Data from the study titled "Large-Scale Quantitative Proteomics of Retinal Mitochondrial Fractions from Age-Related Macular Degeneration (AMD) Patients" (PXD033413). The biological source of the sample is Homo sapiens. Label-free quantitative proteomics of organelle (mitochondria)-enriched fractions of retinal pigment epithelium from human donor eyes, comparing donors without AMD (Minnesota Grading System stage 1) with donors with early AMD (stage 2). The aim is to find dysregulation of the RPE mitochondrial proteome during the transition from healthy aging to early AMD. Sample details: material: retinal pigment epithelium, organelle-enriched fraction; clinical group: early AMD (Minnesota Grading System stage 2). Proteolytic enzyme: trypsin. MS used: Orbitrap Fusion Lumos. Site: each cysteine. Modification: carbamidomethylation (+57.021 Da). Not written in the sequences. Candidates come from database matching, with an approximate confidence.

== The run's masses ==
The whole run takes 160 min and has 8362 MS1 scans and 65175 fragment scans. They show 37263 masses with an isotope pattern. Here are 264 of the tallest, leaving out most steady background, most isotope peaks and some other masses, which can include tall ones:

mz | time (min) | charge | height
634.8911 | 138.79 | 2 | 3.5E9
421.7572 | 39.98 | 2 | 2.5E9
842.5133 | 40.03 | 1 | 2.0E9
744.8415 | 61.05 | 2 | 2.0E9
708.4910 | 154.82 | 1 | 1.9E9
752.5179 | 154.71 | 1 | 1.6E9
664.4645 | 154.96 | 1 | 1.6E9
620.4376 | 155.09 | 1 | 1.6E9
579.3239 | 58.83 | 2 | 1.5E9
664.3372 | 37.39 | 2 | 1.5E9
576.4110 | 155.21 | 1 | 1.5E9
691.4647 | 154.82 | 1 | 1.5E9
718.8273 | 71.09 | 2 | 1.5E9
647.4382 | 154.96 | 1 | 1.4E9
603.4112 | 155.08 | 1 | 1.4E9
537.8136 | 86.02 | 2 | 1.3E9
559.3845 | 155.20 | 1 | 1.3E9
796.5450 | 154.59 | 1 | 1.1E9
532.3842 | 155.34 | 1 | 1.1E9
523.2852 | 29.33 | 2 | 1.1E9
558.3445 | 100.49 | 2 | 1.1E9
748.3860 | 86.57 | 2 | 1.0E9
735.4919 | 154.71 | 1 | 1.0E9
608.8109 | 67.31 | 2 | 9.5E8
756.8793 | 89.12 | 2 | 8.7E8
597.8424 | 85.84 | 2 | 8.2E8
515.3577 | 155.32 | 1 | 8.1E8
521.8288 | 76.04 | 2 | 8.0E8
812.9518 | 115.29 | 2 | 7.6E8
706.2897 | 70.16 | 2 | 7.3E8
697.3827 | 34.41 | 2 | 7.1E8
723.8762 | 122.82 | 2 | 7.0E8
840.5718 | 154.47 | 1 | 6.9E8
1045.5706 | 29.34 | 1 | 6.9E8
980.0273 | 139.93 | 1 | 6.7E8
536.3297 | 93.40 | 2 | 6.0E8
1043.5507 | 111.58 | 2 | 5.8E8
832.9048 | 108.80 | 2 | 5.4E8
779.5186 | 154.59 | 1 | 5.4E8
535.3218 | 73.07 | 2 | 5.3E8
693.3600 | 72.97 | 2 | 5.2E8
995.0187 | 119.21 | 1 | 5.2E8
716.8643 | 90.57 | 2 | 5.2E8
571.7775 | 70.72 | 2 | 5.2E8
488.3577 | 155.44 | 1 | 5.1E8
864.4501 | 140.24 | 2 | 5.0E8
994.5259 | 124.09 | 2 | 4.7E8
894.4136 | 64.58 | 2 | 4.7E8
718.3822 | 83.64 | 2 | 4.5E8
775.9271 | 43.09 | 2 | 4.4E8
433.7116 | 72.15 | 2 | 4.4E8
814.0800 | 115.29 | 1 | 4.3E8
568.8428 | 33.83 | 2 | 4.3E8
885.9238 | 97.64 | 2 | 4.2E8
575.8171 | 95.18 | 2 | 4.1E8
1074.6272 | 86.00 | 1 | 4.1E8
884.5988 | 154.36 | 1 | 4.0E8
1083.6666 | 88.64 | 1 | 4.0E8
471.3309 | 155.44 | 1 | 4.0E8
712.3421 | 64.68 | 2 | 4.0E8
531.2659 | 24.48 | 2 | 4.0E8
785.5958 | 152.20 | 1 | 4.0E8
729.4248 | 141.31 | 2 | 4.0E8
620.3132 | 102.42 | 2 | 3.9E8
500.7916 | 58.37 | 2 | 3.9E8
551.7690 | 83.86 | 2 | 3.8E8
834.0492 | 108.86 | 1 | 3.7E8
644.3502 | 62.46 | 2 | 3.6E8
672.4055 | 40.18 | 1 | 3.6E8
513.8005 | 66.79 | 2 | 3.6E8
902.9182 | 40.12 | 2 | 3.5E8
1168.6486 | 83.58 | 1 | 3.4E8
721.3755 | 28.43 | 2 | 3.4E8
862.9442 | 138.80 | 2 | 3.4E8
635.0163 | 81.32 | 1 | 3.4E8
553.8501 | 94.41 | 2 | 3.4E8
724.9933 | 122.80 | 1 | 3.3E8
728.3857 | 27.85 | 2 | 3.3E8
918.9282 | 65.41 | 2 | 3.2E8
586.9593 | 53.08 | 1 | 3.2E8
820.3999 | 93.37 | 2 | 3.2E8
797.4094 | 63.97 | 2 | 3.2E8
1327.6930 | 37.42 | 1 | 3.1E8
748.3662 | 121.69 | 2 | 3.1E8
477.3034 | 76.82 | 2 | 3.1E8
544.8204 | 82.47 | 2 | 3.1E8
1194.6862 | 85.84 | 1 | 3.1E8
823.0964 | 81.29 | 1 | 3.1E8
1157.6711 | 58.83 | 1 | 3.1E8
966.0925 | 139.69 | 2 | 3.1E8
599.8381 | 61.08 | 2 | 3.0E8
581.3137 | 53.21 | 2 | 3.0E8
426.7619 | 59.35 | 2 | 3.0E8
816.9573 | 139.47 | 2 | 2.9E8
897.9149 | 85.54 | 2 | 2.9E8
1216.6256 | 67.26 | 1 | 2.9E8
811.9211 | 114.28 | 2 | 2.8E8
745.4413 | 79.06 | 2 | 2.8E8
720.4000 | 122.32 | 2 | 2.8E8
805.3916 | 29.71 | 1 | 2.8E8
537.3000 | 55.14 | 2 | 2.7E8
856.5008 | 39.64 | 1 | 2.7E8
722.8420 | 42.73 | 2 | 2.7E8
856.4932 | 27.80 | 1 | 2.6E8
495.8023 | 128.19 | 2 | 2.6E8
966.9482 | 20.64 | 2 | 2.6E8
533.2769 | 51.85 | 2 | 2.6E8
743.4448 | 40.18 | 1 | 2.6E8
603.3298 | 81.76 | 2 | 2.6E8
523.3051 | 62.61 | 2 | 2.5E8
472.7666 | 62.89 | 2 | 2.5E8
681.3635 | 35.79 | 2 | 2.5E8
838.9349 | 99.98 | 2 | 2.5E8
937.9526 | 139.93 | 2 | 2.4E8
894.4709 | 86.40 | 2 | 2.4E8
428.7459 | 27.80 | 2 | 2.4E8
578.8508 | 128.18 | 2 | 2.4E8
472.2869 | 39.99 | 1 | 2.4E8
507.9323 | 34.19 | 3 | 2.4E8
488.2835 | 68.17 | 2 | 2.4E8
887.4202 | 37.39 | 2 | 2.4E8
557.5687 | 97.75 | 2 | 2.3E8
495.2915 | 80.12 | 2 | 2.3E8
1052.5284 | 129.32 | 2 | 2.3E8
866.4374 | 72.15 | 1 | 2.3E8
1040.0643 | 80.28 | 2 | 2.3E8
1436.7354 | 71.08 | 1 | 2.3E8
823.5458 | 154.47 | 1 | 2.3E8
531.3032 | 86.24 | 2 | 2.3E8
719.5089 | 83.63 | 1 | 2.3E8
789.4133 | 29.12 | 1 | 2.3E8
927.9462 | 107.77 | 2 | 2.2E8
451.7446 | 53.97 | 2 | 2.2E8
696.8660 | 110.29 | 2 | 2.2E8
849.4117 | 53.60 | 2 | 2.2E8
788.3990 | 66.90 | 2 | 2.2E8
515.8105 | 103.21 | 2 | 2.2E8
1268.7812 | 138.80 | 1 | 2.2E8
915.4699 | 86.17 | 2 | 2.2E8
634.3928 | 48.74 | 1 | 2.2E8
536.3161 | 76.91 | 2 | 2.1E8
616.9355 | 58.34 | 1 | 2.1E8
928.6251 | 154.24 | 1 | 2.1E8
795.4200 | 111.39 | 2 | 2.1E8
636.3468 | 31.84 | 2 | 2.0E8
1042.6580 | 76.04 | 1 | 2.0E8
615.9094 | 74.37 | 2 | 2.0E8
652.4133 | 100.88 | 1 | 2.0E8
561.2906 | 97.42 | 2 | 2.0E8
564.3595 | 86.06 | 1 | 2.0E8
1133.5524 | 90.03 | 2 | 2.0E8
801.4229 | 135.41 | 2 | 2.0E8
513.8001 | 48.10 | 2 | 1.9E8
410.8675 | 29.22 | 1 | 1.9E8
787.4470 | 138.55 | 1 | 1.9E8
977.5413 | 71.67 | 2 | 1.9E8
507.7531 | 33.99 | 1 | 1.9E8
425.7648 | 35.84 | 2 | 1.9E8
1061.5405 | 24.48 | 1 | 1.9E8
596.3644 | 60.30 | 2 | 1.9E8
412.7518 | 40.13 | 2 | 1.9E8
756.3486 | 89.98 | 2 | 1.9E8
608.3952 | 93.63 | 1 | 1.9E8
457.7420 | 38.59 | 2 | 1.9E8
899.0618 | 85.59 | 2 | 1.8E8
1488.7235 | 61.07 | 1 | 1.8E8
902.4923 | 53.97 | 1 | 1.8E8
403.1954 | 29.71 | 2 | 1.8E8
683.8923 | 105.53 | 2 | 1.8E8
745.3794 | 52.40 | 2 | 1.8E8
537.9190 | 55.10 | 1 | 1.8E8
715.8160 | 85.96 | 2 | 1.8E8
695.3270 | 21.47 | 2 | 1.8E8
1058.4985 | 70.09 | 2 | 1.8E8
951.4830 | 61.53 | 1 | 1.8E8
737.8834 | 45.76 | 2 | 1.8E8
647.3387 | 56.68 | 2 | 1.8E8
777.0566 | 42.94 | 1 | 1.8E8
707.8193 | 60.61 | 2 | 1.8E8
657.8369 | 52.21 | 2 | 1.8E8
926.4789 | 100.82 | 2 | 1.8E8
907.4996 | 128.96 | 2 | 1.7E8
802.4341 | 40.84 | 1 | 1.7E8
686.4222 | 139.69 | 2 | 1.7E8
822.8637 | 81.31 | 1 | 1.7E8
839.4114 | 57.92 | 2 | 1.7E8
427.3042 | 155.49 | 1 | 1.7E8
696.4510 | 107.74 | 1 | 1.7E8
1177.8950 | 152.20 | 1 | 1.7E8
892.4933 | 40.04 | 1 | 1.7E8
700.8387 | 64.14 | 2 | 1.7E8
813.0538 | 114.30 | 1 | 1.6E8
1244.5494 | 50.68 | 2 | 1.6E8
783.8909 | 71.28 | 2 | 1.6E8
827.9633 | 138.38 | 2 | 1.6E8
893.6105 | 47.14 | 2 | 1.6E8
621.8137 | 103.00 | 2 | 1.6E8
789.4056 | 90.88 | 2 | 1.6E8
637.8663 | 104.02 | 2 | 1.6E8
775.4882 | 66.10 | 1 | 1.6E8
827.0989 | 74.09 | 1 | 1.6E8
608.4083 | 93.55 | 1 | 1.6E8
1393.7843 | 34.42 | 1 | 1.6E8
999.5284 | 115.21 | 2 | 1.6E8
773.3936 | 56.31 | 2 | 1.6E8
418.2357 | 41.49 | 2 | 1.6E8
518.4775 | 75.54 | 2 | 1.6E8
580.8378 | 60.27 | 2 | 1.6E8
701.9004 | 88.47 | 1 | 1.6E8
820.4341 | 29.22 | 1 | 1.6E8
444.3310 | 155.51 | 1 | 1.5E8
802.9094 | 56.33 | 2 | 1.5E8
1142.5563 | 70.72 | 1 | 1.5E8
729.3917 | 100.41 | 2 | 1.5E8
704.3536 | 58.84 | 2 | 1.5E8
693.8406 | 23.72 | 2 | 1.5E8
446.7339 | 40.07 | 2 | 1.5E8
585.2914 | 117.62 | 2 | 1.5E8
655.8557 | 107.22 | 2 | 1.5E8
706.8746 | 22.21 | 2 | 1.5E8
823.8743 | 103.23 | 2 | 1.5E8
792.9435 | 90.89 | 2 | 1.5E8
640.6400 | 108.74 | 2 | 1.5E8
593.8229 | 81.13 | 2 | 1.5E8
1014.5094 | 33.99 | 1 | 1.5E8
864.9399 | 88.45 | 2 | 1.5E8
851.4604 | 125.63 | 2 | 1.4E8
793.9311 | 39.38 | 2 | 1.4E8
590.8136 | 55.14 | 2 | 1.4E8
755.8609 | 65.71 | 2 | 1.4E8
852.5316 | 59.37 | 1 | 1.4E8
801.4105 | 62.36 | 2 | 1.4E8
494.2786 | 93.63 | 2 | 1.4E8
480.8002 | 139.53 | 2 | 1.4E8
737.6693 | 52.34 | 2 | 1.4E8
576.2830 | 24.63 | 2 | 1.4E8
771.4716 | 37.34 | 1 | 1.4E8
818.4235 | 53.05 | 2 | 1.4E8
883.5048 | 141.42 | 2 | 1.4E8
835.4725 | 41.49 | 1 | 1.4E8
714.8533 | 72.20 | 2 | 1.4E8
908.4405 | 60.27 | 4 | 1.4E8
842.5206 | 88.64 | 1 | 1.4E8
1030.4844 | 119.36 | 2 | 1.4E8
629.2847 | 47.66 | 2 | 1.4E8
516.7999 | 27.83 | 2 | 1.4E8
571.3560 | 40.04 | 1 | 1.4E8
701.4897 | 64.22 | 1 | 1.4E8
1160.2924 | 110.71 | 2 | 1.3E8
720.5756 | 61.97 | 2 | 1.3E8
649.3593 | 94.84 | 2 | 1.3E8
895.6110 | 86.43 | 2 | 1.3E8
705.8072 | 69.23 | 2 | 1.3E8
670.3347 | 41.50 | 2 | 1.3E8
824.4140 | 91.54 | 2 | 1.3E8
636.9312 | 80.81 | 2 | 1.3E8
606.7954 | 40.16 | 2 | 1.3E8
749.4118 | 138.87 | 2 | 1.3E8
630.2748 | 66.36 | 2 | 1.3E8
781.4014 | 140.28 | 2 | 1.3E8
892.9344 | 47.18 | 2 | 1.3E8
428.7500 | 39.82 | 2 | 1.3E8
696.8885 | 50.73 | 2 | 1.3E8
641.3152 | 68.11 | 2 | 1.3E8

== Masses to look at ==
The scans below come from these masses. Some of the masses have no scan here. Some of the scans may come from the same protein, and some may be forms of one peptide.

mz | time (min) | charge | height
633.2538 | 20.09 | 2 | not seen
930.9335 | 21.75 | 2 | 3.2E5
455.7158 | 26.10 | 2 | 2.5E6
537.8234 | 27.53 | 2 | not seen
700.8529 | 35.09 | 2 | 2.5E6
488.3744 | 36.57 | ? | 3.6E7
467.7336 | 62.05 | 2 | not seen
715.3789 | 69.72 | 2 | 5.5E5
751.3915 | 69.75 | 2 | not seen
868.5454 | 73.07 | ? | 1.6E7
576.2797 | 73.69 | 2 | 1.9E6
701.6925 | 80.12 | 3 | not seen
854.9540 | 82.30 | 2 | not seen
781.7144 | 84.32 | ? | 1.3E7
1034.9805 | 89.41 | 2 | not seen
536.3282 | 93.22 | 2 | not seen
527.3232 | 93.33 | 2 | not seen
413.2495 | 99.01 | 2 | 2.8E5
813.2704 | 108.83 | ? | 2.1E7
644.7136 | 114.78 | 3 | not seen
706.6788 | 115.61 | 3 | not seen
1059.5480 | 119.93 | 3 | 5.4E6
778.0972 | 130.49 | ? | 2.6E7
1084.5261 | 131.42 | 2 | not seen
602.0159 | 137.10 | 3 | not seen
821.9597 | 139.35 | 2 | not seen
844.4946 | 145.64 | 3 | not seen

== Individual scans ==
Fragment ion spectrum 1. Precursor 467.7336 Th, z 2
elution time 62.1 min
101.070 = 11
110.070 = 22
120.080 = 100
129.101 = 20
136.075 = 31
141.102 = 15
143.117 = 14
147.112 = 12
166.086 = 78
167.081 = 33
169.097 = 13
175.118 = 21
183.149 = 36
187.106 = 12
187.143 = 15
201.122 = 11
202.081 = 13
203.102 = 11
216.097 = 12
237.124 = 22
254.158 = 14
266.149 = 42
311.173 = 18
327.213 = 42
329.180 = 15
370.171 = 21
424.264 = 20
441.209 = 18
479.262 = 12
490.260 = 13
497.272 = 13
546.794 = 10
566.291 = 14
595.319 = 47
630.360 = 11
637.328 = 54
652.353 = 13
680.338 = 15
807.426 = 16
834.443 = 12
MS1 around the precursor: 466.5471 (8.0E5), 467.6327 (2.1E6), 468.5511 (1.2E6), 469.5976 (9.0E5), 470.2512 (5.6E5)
Ion assignments:
- 101.070: a1
- 120.080: imm F
- 166.086: y1
- 216.097: b2
- 237.124: y2
- 311.173: b3-H2O
- 329.180: b3
- 370.171: internal PASN
- 441.209: internal PASNA
- 479.262: b5-H2O
- 497.272: b5
- 566.291: b6-H2O
- 680.338: b7-H2O
Potential peptides: {"QSLPASNAF": "99%"}
Source protein: Retinol dehydrogenase 5 (RDH5, Q92781)

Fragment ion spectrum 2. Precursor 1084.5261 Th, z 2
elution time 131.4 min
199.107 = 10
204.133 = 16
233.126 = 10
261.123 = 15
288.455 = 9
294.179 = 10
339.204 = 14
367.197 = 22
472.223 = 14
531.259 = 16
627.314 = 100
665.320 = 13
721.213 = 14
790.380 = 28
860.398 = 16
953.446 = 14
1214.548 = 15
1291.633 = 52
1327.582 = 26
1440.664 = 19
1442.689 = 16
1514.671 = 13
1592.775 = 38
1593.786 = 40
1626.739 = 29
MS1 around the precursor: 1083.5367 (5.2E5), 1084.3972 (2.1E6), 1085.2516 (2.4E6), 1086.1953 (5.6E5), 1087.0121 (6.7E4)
Ion assignments:
- 204.133: y2
- 233.126: internal YP-CO
- 261.123: internal YP
- 339.204: internal PLQ
- 367.197: y3
- 472.223: b5-NH3
- 627.314: y5
- 790.380: y6
- 860.398: b9-NH3
- 953.446: y7
- 1291.633: y10
- 1592.775: y13
- 1593.786: y13 isotope
Potential peptides: {"FGLGNSPGFPLQYYPYYGK": "90%"}
Source protein: Sodium/potassium-transporting ATPase subunit beta-1 (ATP1B1, P05026)

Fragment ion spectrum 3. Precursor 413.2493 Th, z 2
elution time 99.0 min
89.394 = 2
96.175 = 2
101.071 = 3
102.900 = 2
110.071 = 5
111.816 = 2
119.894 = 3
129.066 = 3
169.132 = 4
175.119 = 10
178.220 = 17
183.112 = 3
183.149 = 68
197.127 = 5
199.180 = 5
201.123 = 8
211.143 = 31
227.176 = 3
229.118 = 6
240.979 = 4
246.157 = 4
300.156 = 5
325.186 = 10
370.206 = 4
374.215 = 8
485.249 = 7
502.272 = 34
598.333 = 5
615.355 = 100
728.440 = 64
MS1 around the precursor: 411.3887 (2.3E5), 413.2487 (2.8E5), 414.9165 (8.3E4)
Ion assignments:
- 101.071: imm Q
- 175.119: y1
- 183.149: a2
- 199.180: internal LL-CO
- 211.143: b2
- 227.176: internal LL
- 246.157: y2
- 370.206: internal LQQ
- 374.215: y3
- 485.249: y4-NH3
- 502.272: y4
- 598.333: y5-NH3
- 615.355: y5
- 728.440: y6
Potential peptides: {"PLLQQAR": "99%"}
Source protein: Retinol dehydrogenase 5 (RDH5, Q92781)

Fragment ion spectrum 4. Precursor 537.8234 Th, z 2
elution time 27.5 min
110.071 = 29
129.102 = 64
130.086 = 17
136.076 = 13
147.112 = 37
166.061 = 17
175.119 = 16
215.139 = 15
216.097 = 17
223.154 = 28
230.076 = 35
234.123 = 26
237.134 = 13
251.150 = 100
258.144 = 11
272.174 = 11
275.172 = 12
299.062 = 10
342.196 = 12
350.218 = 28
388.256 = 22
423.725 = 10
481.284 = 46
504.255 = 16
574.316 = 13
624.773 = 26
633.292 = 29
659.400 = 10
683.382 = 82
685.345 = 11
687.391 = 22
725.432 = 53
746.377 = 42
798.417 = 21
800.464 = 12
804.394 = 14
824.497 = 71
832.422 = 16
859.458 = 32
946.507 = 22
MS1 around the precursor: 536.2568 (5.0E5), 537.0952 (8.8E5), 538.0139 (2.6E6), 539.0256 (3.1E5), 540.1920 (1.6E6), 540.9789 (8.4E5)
Ion assignments:
- 110.071: imm H
- 129.102: y1-H2O
- 130.086: y1-NH3
- 147.112: y1
- 223.154: a2
- 237.134: internal HV
- 251.150: b2
- 258.144: y2-NH3
- 275.172: y2
- 350.218: b3
- 388.256: y3
- 481.284: y8++
- 574.316: b5
- 659.400: a6
- 687.391: b6
- 725.432: y6
- 800.464: b7
- 824.497: y7
Potential peptides: {"LHVSHILQK": "99%"}
Source protein: Glia-derived nexin (SERPINE2, P07093)

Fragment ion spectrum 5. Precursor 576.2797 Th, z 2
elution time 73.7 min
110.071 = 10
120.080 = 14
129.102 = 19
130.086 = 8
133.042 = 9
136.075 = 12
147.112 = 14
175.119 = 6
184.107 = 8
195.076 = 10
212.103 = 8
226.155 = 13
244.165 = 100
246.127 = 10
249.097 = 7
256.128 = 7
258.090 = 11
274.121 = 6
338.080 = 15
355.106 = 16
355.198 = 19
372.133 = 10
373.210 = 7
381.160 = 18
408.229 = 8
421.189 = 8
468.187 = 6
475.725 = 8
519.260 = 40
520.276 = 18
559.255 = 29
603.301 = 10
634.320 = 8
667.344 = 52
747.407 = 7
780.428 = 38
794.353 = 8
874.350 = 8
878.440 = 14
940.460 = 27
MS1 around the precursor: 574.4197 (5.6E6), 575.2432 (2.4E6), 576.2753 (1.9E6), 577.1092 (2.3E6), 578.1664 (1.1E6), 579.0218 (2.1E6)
Ion assignments:
- 120.080: imm F
- 129.102: y1-H2O
- 130.086: y1-NH3
- 133.042: imm C(cam)
- 147.112: y1
- 184.107: a2
- 195.076: b2-NH3
- 212.103: b2
- 226.155: y2-H2O
- 244.165: y2
- 246.127: internal CI-CO
- 258.090: internal PC
- 274.121: internal CI
- 355.106: b3-NH3
- 355.198: y3-H2O
- 372.133: b3
- 373.210: y3
- 408.229: internal IFF
- 421.189: internal CIF
- 468.187: b4-NH3
- 519.260: y8++
- 520.276: y4
- 667.344: y5
- 780.428: y6
- 794.353: internal PCIFFE
- 940.460: y7
Potential peptides: {"NPCIFFEPK": "99%"}
Source protein: 2-oxoisovalerate dehydrogenase subunit beta, mitochondrial (BCKDHB, P21953)

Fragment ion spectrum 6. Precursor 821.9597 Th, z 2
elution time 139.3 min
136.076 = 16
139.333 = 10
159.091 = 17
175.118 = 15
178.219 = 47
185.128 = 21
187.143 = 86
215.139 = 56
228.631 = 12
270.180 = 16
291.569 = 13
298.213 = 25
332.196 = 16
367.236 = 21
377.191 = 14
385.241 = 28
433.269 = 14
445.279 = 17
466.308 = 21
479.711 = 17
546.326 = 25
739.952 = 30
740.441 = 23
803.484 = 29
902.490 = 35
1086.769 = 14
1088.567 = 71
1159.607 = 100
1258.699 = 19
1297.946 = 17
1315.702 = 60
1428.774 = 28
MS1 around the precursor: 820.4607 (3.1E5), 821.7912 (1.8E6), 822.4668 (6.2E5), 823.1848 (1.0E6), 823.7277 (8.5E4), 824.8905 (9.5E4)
Ion assignments:
- 159.091: imm W
- 187.143: a2
- 215.139: b2
- 270.180: internal LGV
- 367.236: b4-H2O
- 385.241: b4
- 445.279: y4
- 466.308: b5-H2O
- 546.326: y5
- 902.490: y8
- 1088.567: y9
- 1159.607: y10
- 1258.699: y11
- 1315.702: y12
- 1428.774: y13
Potential peptides: {"TILGVAWNEITGQIK": "99%"}
Source protein: Ufm1-specific protease 2 (UFSP2, Q9NUQ7)

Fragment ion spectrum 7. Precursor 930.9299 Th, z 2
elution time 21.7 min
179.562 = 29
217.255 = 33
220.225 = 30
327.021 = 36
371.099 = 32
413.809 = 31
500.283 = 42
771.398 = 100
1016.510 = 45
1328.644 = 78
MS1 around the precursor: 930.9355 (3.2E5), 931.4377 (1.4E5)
Ion assignments:
- 500.283: y4
- 771.398: y7
- 1016.510: y10
- 1328.644: y13
Potential peptides: {"TDTQSPTNTGSPSSPQQK": "60%", "other": "40%"}
Source protein: PDZ domain-containing protein 2 (PDZD2, O15018), if the peptide is right

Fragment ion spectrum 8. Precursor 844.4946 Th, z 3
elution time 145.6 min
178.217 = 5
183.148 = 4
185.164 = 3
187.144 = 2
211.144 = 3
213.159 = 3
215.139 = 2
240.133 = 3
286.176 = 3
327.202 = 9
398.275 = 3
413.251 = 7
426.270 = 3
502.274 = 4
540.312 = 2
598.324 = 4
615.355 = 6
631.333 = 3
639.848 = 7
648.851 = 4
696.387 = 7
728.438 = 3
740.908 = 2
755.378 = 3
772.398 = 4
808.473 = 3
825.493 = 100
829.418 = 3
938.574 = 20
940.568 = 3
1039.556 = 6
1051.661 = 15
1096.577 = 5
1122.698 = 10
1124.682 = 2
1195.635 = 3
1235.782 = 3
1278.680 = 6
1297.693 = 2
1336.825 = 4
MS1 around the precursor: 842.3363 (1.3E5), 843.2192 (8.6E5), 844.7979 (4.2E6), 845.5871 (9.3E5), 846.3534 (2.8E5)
Compared with scan 3, this peptide measures about 1705.98 Da heavier. The peaks in common include that scan's y4, y5 and y6.
Ion assignments:
- 183.148: internal PI-CO
- 185.164: a2
- 187.144: internal TL-CO
- 211.144: internal PI
- 213.159: b2
- 215.139: internal TL
- 286.176: internal TLA
- 327.202: b3
- 398.275: a4
- 413.251: y7++
- 426.270: b4
- 502.274: y4
- 540.312: b5
- 598.324: y5-NH3
- 615.355: y5
- 728.438: y6
- 755.378: b7-NH3
- 772.398: b7
- 808.473: y7-NH3
- 825.493: y7
- 829.418: b8
- 938.574: y8
- 1039.556: b10
- 1051.661: y9
- 1096.577: b11
- 1122.698: y10
- 1195.635: b12
- 1235.782: y11
- 1278.680: b13-H2O
- 1336.825: y12
Potential peptides: {"VLNVNTMGPIGVTLALLPLLQQAR": "99%"}
Source protein: Retinol dehydrogenase 5 (RDH5, Q92781)

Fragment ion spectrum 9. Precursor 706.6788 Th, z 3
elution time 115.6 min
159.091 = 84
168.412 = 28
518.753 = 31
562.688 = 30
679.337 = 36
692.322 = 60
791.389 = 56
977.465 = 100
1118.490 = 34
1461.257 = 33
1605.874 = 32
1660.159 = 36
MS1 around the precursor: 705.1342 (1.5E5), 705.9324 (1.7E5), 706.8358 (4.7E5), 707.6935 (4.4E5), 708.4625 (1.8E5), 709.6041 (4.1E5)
Ion assignments:
- 159.091: imm W
- 692.322: y6
- 791.389: y7
- 977.465: y8
Potential peptides: {"NPLSTSNQWLWVSDDTVR": "60%", "other": "40%"}
Source protein: Ubiquitin carboxyl-terminal hydrolase 30 (USP30, Q70CQ3), if the peptide is right

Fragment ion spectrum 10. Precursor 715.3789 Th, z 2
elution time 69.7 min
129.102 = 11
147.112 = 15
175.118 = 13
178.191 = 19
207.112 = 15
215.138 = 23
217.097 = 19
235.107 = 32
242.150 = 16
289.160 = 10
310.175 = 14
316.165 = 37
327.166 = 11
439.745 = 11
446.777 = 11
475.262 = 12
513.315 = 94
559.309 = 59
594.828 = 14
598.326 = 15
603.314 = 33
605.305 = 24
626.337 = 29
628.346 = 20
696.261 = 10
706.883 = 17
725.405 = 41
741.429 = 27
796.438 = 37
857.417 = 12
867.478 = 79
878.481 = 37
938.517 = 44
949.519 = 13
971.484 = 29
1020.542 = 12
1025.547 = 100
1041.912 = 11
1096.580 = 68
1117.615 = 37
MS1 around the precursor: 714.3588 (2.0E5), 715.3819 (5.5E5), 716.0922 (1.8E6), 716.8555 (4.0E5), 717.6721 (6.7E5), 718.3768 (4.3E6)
Ion assignments:
- 175.118: y1
- 207.112: a2
- 217.097: b2-H2O
- 235.107: b2
- 242.150: internal AAV
- 289.160: y2
- 316.165: b3-H2O
- 598.326: y12++
- 626.337: y5
- 725.405: y6
- 796.438: y7
- 867.478: y8
- 938.517: y9
- 1025.547: y10
- 1096.580: y11
Potential peptides: {"FSVASAAAVLSHNR": "99%"}
Source protein: Dolichyl-diphosphooligosaccharide--protein glycosyltransferase subunit 2 (RPN2, P04844)

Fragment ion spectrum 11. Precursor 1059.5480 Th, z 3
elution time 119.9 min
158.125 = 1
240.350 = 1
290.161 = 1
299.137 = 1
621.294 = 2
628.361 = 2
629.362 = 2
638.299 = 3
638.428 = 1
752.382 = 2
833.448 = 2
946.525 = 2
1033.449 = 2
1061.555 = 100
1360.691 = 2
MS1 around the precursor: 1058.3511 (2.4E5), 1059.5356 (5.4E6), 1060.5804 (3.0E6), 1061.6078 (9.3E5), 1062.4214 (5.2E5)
Ion assignments: -
Potential peptides: no reliable match

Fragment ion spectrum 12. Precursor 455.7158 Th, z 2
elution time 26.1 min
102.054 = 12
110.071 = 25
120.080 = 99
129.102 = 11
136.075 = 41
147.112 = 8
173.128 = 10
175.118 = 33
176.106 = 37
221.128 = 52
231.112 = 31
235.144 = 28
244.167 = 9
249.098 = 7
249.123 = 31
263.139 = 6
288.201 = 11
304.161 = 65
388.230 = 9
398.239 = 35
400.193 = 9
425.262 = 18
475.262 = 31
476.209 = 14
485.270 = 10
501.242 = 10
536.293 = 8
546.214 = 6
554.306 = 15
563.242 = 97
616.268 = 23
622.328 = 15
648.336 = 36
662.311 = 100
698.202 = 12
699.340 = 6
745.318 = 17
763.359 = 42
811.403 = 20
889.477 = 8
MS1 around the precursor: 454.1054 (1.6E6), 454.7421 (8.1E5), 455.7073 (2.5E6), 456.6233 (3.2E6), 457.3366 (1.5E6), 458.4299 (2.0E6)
Ion assignments:
- 102.054: imm E
- 120.080: imm F
- 175.118: y1
- 221.128: a2
- 231.112: b2-H2O
- 249.123: b2
- 304.161: y2
- 476.209: y4
- 546.214: y5-NH3
- 563.242: y5
- 662.311: y6
- 763.359: y7
Potential peptides: {"FTVSGDER": "99%"}
Source protein: N-acylethanolamine-hydrolyzing acid amidase (NAAA, Q02083)

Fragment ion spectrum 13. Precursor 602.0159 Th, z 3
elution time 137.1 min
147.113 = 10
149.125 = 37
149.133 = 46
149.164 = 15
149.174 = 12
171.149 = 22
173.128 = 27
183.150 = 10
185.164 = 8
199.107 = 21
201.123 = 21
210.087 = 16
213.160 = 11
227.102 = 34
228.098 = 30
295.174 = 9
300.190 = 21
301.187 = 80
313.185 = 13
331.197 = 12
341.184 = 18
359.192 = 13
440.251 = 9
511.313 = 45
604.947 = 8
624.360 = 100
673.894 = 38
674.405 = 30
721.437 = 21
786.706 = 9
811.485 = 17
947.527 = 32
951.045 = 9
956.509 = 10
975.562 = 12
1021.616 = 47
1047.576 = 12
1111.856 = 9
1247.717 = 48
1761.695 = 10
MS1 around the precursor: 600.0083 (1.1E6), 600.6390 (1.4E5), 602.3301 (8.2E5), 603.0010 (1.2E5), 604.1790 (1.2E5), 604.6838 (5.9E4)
Ion assignments:
- 147.113: y1
- 173.128: internal SI-CO
- 185.164: internal IV-CO
- 199.107: internal PE-CO
- 201.123: internal SI
- 213.160: internal IV
- 227.102: internal PE
- 228.098: b3-H2O
- 300.190: internal SIV
- 301.187: y3
- 331.197: a4
- 341.184: b4-H2O
- 359.192: b4
- 440.251: b5-H2O
- 511.313: y9++
- 624.360: y11++
- 673.894: y12++
- 721.437: internal PLHFLL
- 811.485: y7
- 1021.616: y9
- 1247.717: y11
Potential peptides: {"GTSIVVPEPLHFLLPGK": "90%"}
Source protein: Ufm1-specific protease 2 (UFSP2, Q9NUQ7)

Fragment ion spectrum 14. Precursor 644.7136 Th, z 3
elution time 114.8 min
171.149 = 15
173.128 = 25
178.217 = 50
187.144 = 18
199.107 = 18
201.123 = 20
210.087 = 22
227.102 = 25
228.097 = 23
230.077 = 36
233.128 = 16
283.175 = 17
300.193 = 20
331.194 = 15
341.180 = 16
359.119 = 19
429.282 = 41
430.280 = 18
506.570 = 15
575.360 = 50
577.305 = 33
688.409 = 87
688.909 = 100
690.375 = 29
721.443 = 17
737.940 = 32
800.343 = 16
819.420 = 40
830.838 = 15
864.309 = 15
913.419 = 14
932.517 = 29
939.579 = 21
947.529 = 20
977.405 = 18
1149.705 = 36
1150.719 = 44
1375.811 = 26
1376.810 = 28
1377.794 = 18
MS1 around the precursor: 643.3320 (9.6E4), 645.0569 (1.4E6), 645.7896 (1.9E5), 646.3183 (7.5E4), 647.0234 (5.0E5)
Compared with scan 13, this peptide measures about 128.09 Da heavier. Moved by the same mass, divided by the ion's charge: that scan's y3 to 429.282 (y4 here), y7 to 939.579 (y8 here), y9 to 1149.705 (y10 here), y9++ to 575.360 (y10++ here), y11 to 1375.811 (y12 here).
Ion assignments:
- 228.097: b3-H2O
- 283.175: internal PGK
- 300.193: internal SIV
- 341.180: b4-H2O
- 429.282: y4
- 575.360: y10++
- 688.409: y12++
- 688.909: y12++ isotope
- 721.443: internal PLHFLL
- 737.940: y13++
- 939.579: y8
- 1149.705: y10
- 1150.719: y10 isotope
- 1375.811: y12
- 1376.810: y12 isotope
Potential peptides: {"GTSIVVPEPLHFLLPGKK": "90%"}
Source protein: Ufm1-specific protease 2 (UFSP2, Q9NUQ7)

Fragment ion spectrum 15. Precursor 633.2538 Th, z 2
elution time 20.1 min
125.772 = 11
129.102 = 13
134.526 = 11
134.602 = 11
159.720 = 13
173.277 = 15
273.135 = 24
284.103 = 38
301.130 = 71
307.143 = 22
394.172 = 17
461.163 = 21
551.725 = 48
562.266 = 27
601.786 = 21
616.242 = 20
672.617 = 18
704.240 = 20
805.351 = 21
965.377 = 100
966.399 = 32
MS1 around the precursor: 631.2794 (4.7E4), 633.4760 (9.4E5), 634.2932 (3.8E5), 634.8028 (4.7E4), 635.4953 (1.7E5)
Ion assignments:
- 129.102: y1-H2O
- 273.135: a2
- 301.130: b2
- 307.143: y2
- 394.172: y3
- 461.163: b3
- 551.725: y9++
- 562.266: y5
- 704.240: b5
- 805.351: y7
- 965.377: y8
Potential peptides: {"YHCENPASCK": "99%"}
Source protein: IQ motif and SEC7 domain-containing protein 3 (IQSEC3, Q9UPP2)

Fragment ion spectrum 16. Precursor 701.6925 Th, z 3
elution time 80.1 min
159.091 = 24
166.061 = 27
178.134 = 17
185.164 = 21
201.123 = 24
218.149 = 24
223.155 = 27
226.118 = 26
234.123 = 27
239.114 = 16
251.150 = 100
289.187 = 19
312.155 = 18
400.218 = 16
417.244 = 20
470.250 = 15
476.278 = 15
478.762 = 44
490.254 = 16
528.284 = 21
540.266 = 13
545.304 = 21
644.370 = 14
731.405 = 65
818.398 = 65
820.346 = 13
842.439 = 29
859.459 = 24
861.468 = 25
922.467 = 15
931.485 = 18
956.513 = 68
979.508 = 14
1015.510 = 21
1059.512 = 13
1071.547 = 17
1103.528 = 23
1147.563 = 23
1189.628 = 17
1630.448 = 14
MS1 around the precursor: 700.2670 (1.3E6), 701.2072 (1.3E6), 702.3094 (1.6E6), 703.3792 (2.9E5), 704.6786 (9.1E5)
Ion assignments:
- 201.123: y2-NH3
- 218.149: y2
- 223.155: a2
- 226.118: internal PQ
- 239.114: internal HT
- 251.150: b2
- 289.187: y3
- 400.218: y4-NH3
- 417.244: y4
- 470.250: y9-NH3++
- 478.762: y9++
- 528.284: y5-NH3
- 545.304: y5
- 644.370: y6
- 731.405: y7
- 818.398: b7
- 842.439: y8-NH3
- 859.459: y8
- 931.485: b8
- 956.513: y9
- 1071.547: y10
- 1147.563: b10
Potential peptides: {"LHTTLLDITDPQSVQQAAK and an aluminium ion in place of three protons (+23.958 Da), position not fixed by the fragments": "90%"}
Source protein: Retinol dehydrogenase 5 (RDH5, Q92781)

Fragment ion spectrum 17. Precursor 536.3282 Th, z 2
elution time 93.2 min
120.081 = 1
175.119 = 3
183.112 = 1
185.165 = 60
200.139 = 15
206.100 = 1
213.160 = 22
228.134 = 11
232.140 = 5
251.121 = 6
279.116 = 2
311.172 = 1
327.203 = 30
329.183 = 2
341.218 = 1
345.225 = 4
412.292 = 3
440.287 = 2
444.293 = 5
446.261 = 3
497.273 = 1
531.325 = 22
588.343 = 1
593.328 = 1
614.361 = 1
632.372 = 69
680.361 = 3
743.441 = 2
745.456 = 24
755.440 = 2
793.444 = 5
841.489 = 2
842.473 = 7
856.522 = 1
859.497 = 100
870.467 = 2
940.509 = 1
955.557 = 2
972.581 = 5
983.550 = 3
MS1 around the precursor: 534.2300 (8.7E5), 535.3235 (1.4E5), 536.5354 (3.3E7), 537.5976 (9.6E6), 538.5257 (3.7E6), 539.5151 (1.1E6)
Ion assignments:
- 175.119: y1
- 185.165: a2
- 200.139: internal IN-CO
- 213.160: b2
- 228.134: internal IN
- 232.140: y2
- 311.172: internal NIT-H2O
- 327.203: b3
- 329.183: internal NIT
- 341.218: internal INI
- 345.225: y3
- 412.292: a4
- 440.287: b4
- 444.293: y4
- 531.325: y5
- 614.361: y6-H2O
- 632.372: y6
- 745.456: y7
- 841.489: y8-H2O
- 842.473: y8-NH3
- 859.497: y8
- 955.557: y9-NH3
- 972.581: y9
Potential peptides: {"VINITSVLGR": "99%"}
Source protein: Retinol dehydrogenase 5 (RDH5, Q92781)
Probable co-eluting peptide: MFLSFPTTK (2+, m/z 536.28): b2 279.116, y4 446.261, y5 593.328, y6 680.361, y7 793.444, y8 940.509

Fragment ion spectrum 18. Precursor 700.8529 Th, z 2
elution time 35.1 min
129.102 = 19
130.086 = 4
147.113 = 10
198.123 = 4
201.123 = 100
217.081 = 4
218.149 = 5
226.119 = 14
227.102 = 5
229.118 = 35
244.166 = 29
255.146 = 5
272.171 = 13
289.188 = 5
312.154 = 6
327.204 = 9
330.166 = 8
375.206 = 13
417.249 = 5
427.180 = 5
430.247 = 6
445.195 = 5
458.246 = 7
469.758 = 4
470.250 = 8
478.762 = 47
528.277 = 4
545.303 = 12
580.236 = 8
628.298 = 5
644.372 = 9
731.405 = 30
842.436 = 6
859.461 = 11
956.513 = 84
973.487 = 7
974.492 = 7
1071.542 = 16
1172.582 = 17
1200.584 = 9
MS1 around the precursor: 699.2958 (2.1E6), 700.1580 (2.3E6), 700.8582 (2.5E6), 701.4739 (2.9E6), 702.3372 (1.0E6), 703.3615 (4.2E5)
Relative to scan 16, the neutral mass is about 702.36 Da lighter. Shared peaks include that scan's y4, y5, y6, y7, y8, y9, y9++ and y10. Shifted by that mass: scan 16's b8 to 229.118 (b2 here), b10 to 445.195 (b4 here).
Ion assignments:
- 129.102: y1-H2O
- 130.086: y1-NH3
- 147.113: y1
- 198.123: internal PQ-CO
- 201.123: a2
- 217.081: internal TD
- 218.149: y2
- 226.119: internal PQ
- 229.118: b2
- 289.188: y3
- 312.154: b3-H2O
- 330.166: b3
- 417.249: y4
- 427.180: b4-H2O
- 445.195: b4
- 469.758: y9-H2O++
- 470.250: y9-NH3++
- 478.762: y9++
- 528.277: y5-NH3
- 545.303: y5
- 644.372: y6
- 731.405: y7
- 842.436: y8-NH3
- 859.461: y8
- 956.513: y9
- 1071.542: y10
- 1172.582: y11
Potential peptides: {"DITDPQSVQQAAK": "99%"}
Source protein: Retinol dehydrogenase 5 (RDH5, Q92781)

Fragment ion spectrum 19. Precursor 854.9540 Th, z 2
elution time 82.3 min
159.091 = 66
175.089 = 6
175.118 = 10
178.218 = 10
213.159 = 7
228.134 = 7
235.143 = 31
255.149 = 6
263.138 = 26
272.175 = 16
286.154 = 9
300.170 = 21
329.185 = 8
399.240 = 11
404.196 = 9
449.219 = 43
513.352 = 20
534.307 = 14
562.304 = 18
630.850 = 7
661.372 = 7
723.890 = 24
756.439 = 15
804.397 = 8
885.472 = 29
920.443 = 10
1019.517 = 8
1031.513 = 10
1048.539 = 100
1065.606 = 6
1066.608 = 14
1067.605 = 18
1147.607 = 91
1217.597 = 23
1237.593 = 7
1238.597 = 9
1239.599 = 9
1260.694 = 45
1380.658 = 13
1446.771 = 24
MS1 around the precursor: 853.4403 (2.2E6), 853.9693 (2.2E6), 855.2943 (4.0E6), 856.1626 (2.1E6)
Ion assignments:
- 159.091: imm W
- 213.159: internal LV
- 235.143: a2
- 263.138: b2
- 272.175: internal WL-CO
- 286.154: internal VW
- 300.170: internal WL
- 399.240: internal VWL
- 449.219: b3
- 513.352: y4
- 534.307: a4
- 562.304: b4
- 630.850: y10++
- 661.372: b5
- 723.890: y11++
- 756.439: y6
- 885.472: y7
- 1031.513: y8-NH3
- 1048.539: y8
- 1147.607: y9
- 1260.694: y10
- 1446.771: y11
Potential peptides: {"YVWLVYEQDRPLK": "99%"}
Source protein: Phosphatidylethanolamine-binding protein 1 (PEBP1, P30086)

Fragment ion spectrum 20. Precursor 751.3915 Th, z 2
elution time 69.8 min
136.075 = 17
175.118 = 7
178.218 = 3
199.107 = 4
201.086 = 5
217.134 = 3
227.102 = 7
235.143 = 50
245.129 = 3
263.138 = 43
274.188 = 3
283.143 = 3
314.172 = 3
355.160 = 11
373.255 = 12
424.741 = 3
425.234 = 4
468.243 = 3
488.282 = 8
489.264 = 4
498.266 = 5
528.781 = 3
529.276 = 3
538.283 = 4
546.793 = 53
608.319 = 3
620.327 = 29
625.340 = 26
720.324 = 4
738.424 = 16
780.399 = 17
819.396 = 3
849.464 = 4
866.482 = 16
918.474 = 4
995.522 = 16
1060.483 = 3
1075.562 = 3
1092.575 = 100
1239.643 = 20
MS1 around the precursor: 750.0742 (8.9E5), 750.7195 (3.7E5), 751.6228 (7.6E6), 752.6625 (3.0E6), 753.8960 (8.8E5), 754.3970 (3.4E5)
Ion assignments:
- 136.075: imm Y
- 175.118: y1
- 199.107: internal PE-CO
- 227.102: internal PE
- 235.143: a2
- 245.129: b2-H2O
- 263.138: b2
- 274.188: y2
- 314.172: internal DVV
- 355.160: internal PEQ
- 373.255: y3
- 424.741: y7-H2O++
- 425.234: y7-NH3++
- 468.243: internal PEQI
- 488.282: y4
- 489.264: y8-H2O++
- 498.266: y8++
- 538.283: y9-NH3++
- 546.793: y9++
- 608.319: y5-NH3
- 620.327: y10++
- 625.340: y5
- 738.424: y6
- 849.464: y7-NH3
- 866.482: y7
- 995.522: y8
- 1092.575: y9
- 1239.643: y10
Potential peptides: {"VYFPEQIHDVVR": "99%"}
Source protein: Neutral cholesterol ester hydrolase 1 (NCEH1, Q6PIU2)

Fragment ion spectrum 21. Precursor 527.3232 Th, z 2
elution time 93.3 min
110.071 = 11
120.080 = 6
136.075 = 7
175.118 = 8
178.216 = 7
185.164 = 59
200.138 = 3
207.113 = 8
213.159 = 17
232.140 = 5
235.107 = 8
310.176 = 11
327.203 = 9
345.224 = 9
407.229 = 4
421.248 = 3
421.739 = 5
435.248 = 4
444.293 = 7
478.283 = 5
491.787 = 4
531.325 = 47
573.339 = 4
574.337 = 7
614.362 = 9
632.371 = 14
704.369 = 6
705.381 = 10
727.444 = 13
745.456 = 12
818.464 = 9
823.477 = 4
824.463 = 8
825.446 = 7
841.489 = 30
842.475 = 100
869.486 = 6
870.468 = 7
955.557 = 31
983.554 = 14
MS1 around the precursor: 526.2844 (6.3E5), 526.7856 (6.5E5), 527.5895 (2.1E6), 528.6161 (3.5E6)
Ion assignments:
- 175.118: y1
- 185.164: a2
- 213.159: b2
- 232.140: y2
- 310.176: b3-NH3
- 327.203: b3
- 345.224: y3
- 421.248: y8++
- 444.293: y4
- 531.325: y5
- 614.362: y6
- 727.444: y7
- 823.477: y8-H2O
- 824.463: y8-NH3
- 841.489: y8
Potential peptides: {"VINIT(-18.01)SVLGR": "45%", "other": "55%"}
Source protein: Retinol dehydrogenase 5 (RDH5, Q92781), if the peptide is right

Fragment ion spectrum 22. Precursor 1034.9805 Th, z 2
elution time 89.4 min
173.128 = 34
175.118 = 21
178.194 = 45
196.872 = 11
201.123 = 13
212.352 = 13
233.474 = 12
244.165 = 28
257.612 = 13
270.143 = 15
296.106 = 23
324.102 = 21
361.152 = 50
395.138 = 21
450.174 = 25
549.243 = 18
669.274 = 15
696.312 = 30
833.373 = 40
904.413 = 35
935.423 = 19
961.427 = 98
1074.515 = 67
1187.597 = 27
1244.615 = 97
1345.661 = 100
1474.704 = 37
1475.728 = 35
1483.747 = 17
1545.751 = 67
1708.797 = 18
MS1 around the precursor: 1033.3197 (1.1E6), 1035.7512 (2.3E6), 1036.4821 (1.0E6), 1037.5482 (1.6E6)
Ion assignments:
- 173.128: a2
- 175.118: y1
- 201.123: b2
- 296.106: internal CY-CO
- 324.102: internal CY
- 361.152: b3
- 395.138: internal CYA
- 450.174: y3
- 549.243: y4
- 696.312: y5
- 833.373: y6
- 904.413: y7
- 961.427: y8
- 1074.515: y9
- 1187.597: y10
- 1244.615: y11
- 1345.661: y12
- 1474.704: y13
- 1545.751: y14
- 1708.797: y15
Potential peptides: {"SICYAETGLLGAHFVCDR": "99%"}
Source protein: Cytochrome b-c1 complex subunit 1, mitochondrial (UQCRC1, P31930)

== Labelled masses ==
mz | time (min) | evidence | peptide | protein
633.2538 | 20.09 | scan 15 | YHCENPASCK | IQSEC3
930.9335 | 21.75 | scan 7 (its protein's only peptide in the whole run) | TDTQSPTNTGSPSSPQQK (uncertain) | PDZD2, if the peptide is right (rests on one peptide)
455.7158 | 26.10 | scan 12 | FTVSGDER | NAAA
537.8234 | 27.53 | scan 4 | LHVSHILQK | SERPINE2
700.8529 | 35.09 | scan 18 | DITDPQSVQQAAK | RDH5
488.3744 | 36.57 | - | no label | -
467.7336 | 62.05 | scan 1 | QSLPASNAF | RDH5
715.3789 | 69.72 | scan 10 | FSVASAAAVLSHNR | RPN2
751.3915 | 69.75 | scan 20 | VYFPEQIHDVVR | NCEH1
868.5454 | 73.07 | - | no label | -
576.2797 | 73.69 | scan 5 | NPCIFFEPK | BCKDHB
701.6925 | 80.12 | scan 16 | LHTTLLDITDPQSVQQAAK and an aluminium ion in place of three protons (+23.958 Da), position not fixed by the fragments | RDH5
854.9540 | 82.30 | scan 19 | YVWLVYEQDRPLK | PEBP1
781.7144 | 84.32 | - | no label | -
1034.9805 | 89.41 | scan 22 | SICYAETGLLGAHFVCDR | UQCRC1
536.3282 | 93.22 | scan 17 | VINITSVLGR | RDH5
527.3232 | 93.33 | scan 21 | VINIT(-18.01)SVLGR (only a guess) | RDH5, if the peptide is right
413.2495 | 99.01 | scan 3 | PLLQQAR | RDH5
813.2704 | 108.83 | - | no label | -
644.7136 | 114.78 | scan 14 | GTSIVVPEPLHFLLPGKK | UFSP2
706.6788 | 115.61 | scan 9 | NPLSTSNQWLWVSDDTVR (uncertain) | USP30, if the peptide is right
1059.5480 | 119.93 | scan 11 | no label | -
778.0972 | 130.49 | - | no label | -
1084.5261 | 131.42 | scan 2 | FGLGNSPGFPLQYYPYYGK | ATP1B1
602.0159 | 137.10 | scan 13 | GTSIVVPEPLHFLLPGK | UFSP2
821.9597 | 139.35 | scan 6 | TILGVAWNEITGQIK | UFSP2
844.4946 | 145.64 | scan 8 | VLNVNTMGPIGVTLALLPLLQQAR | RDH5

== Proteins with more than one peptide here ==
- Scans 1, 3, 8, 16, 17 and 18: 6 peptides of Retinol dehydrogenase 5 (RDH5, Q92781). These scans cover residues 22-30, 76-94, 132-155 and 158-167 of its 318 residues. Scan 21 may belong here too.
- Scans 6, 13 and 14: 3 peptides of Ufm1-specific protease 2 (UFSP2, Q9NUQ7). These scans cover residues 190-207 and 407-421 of its 469 residues.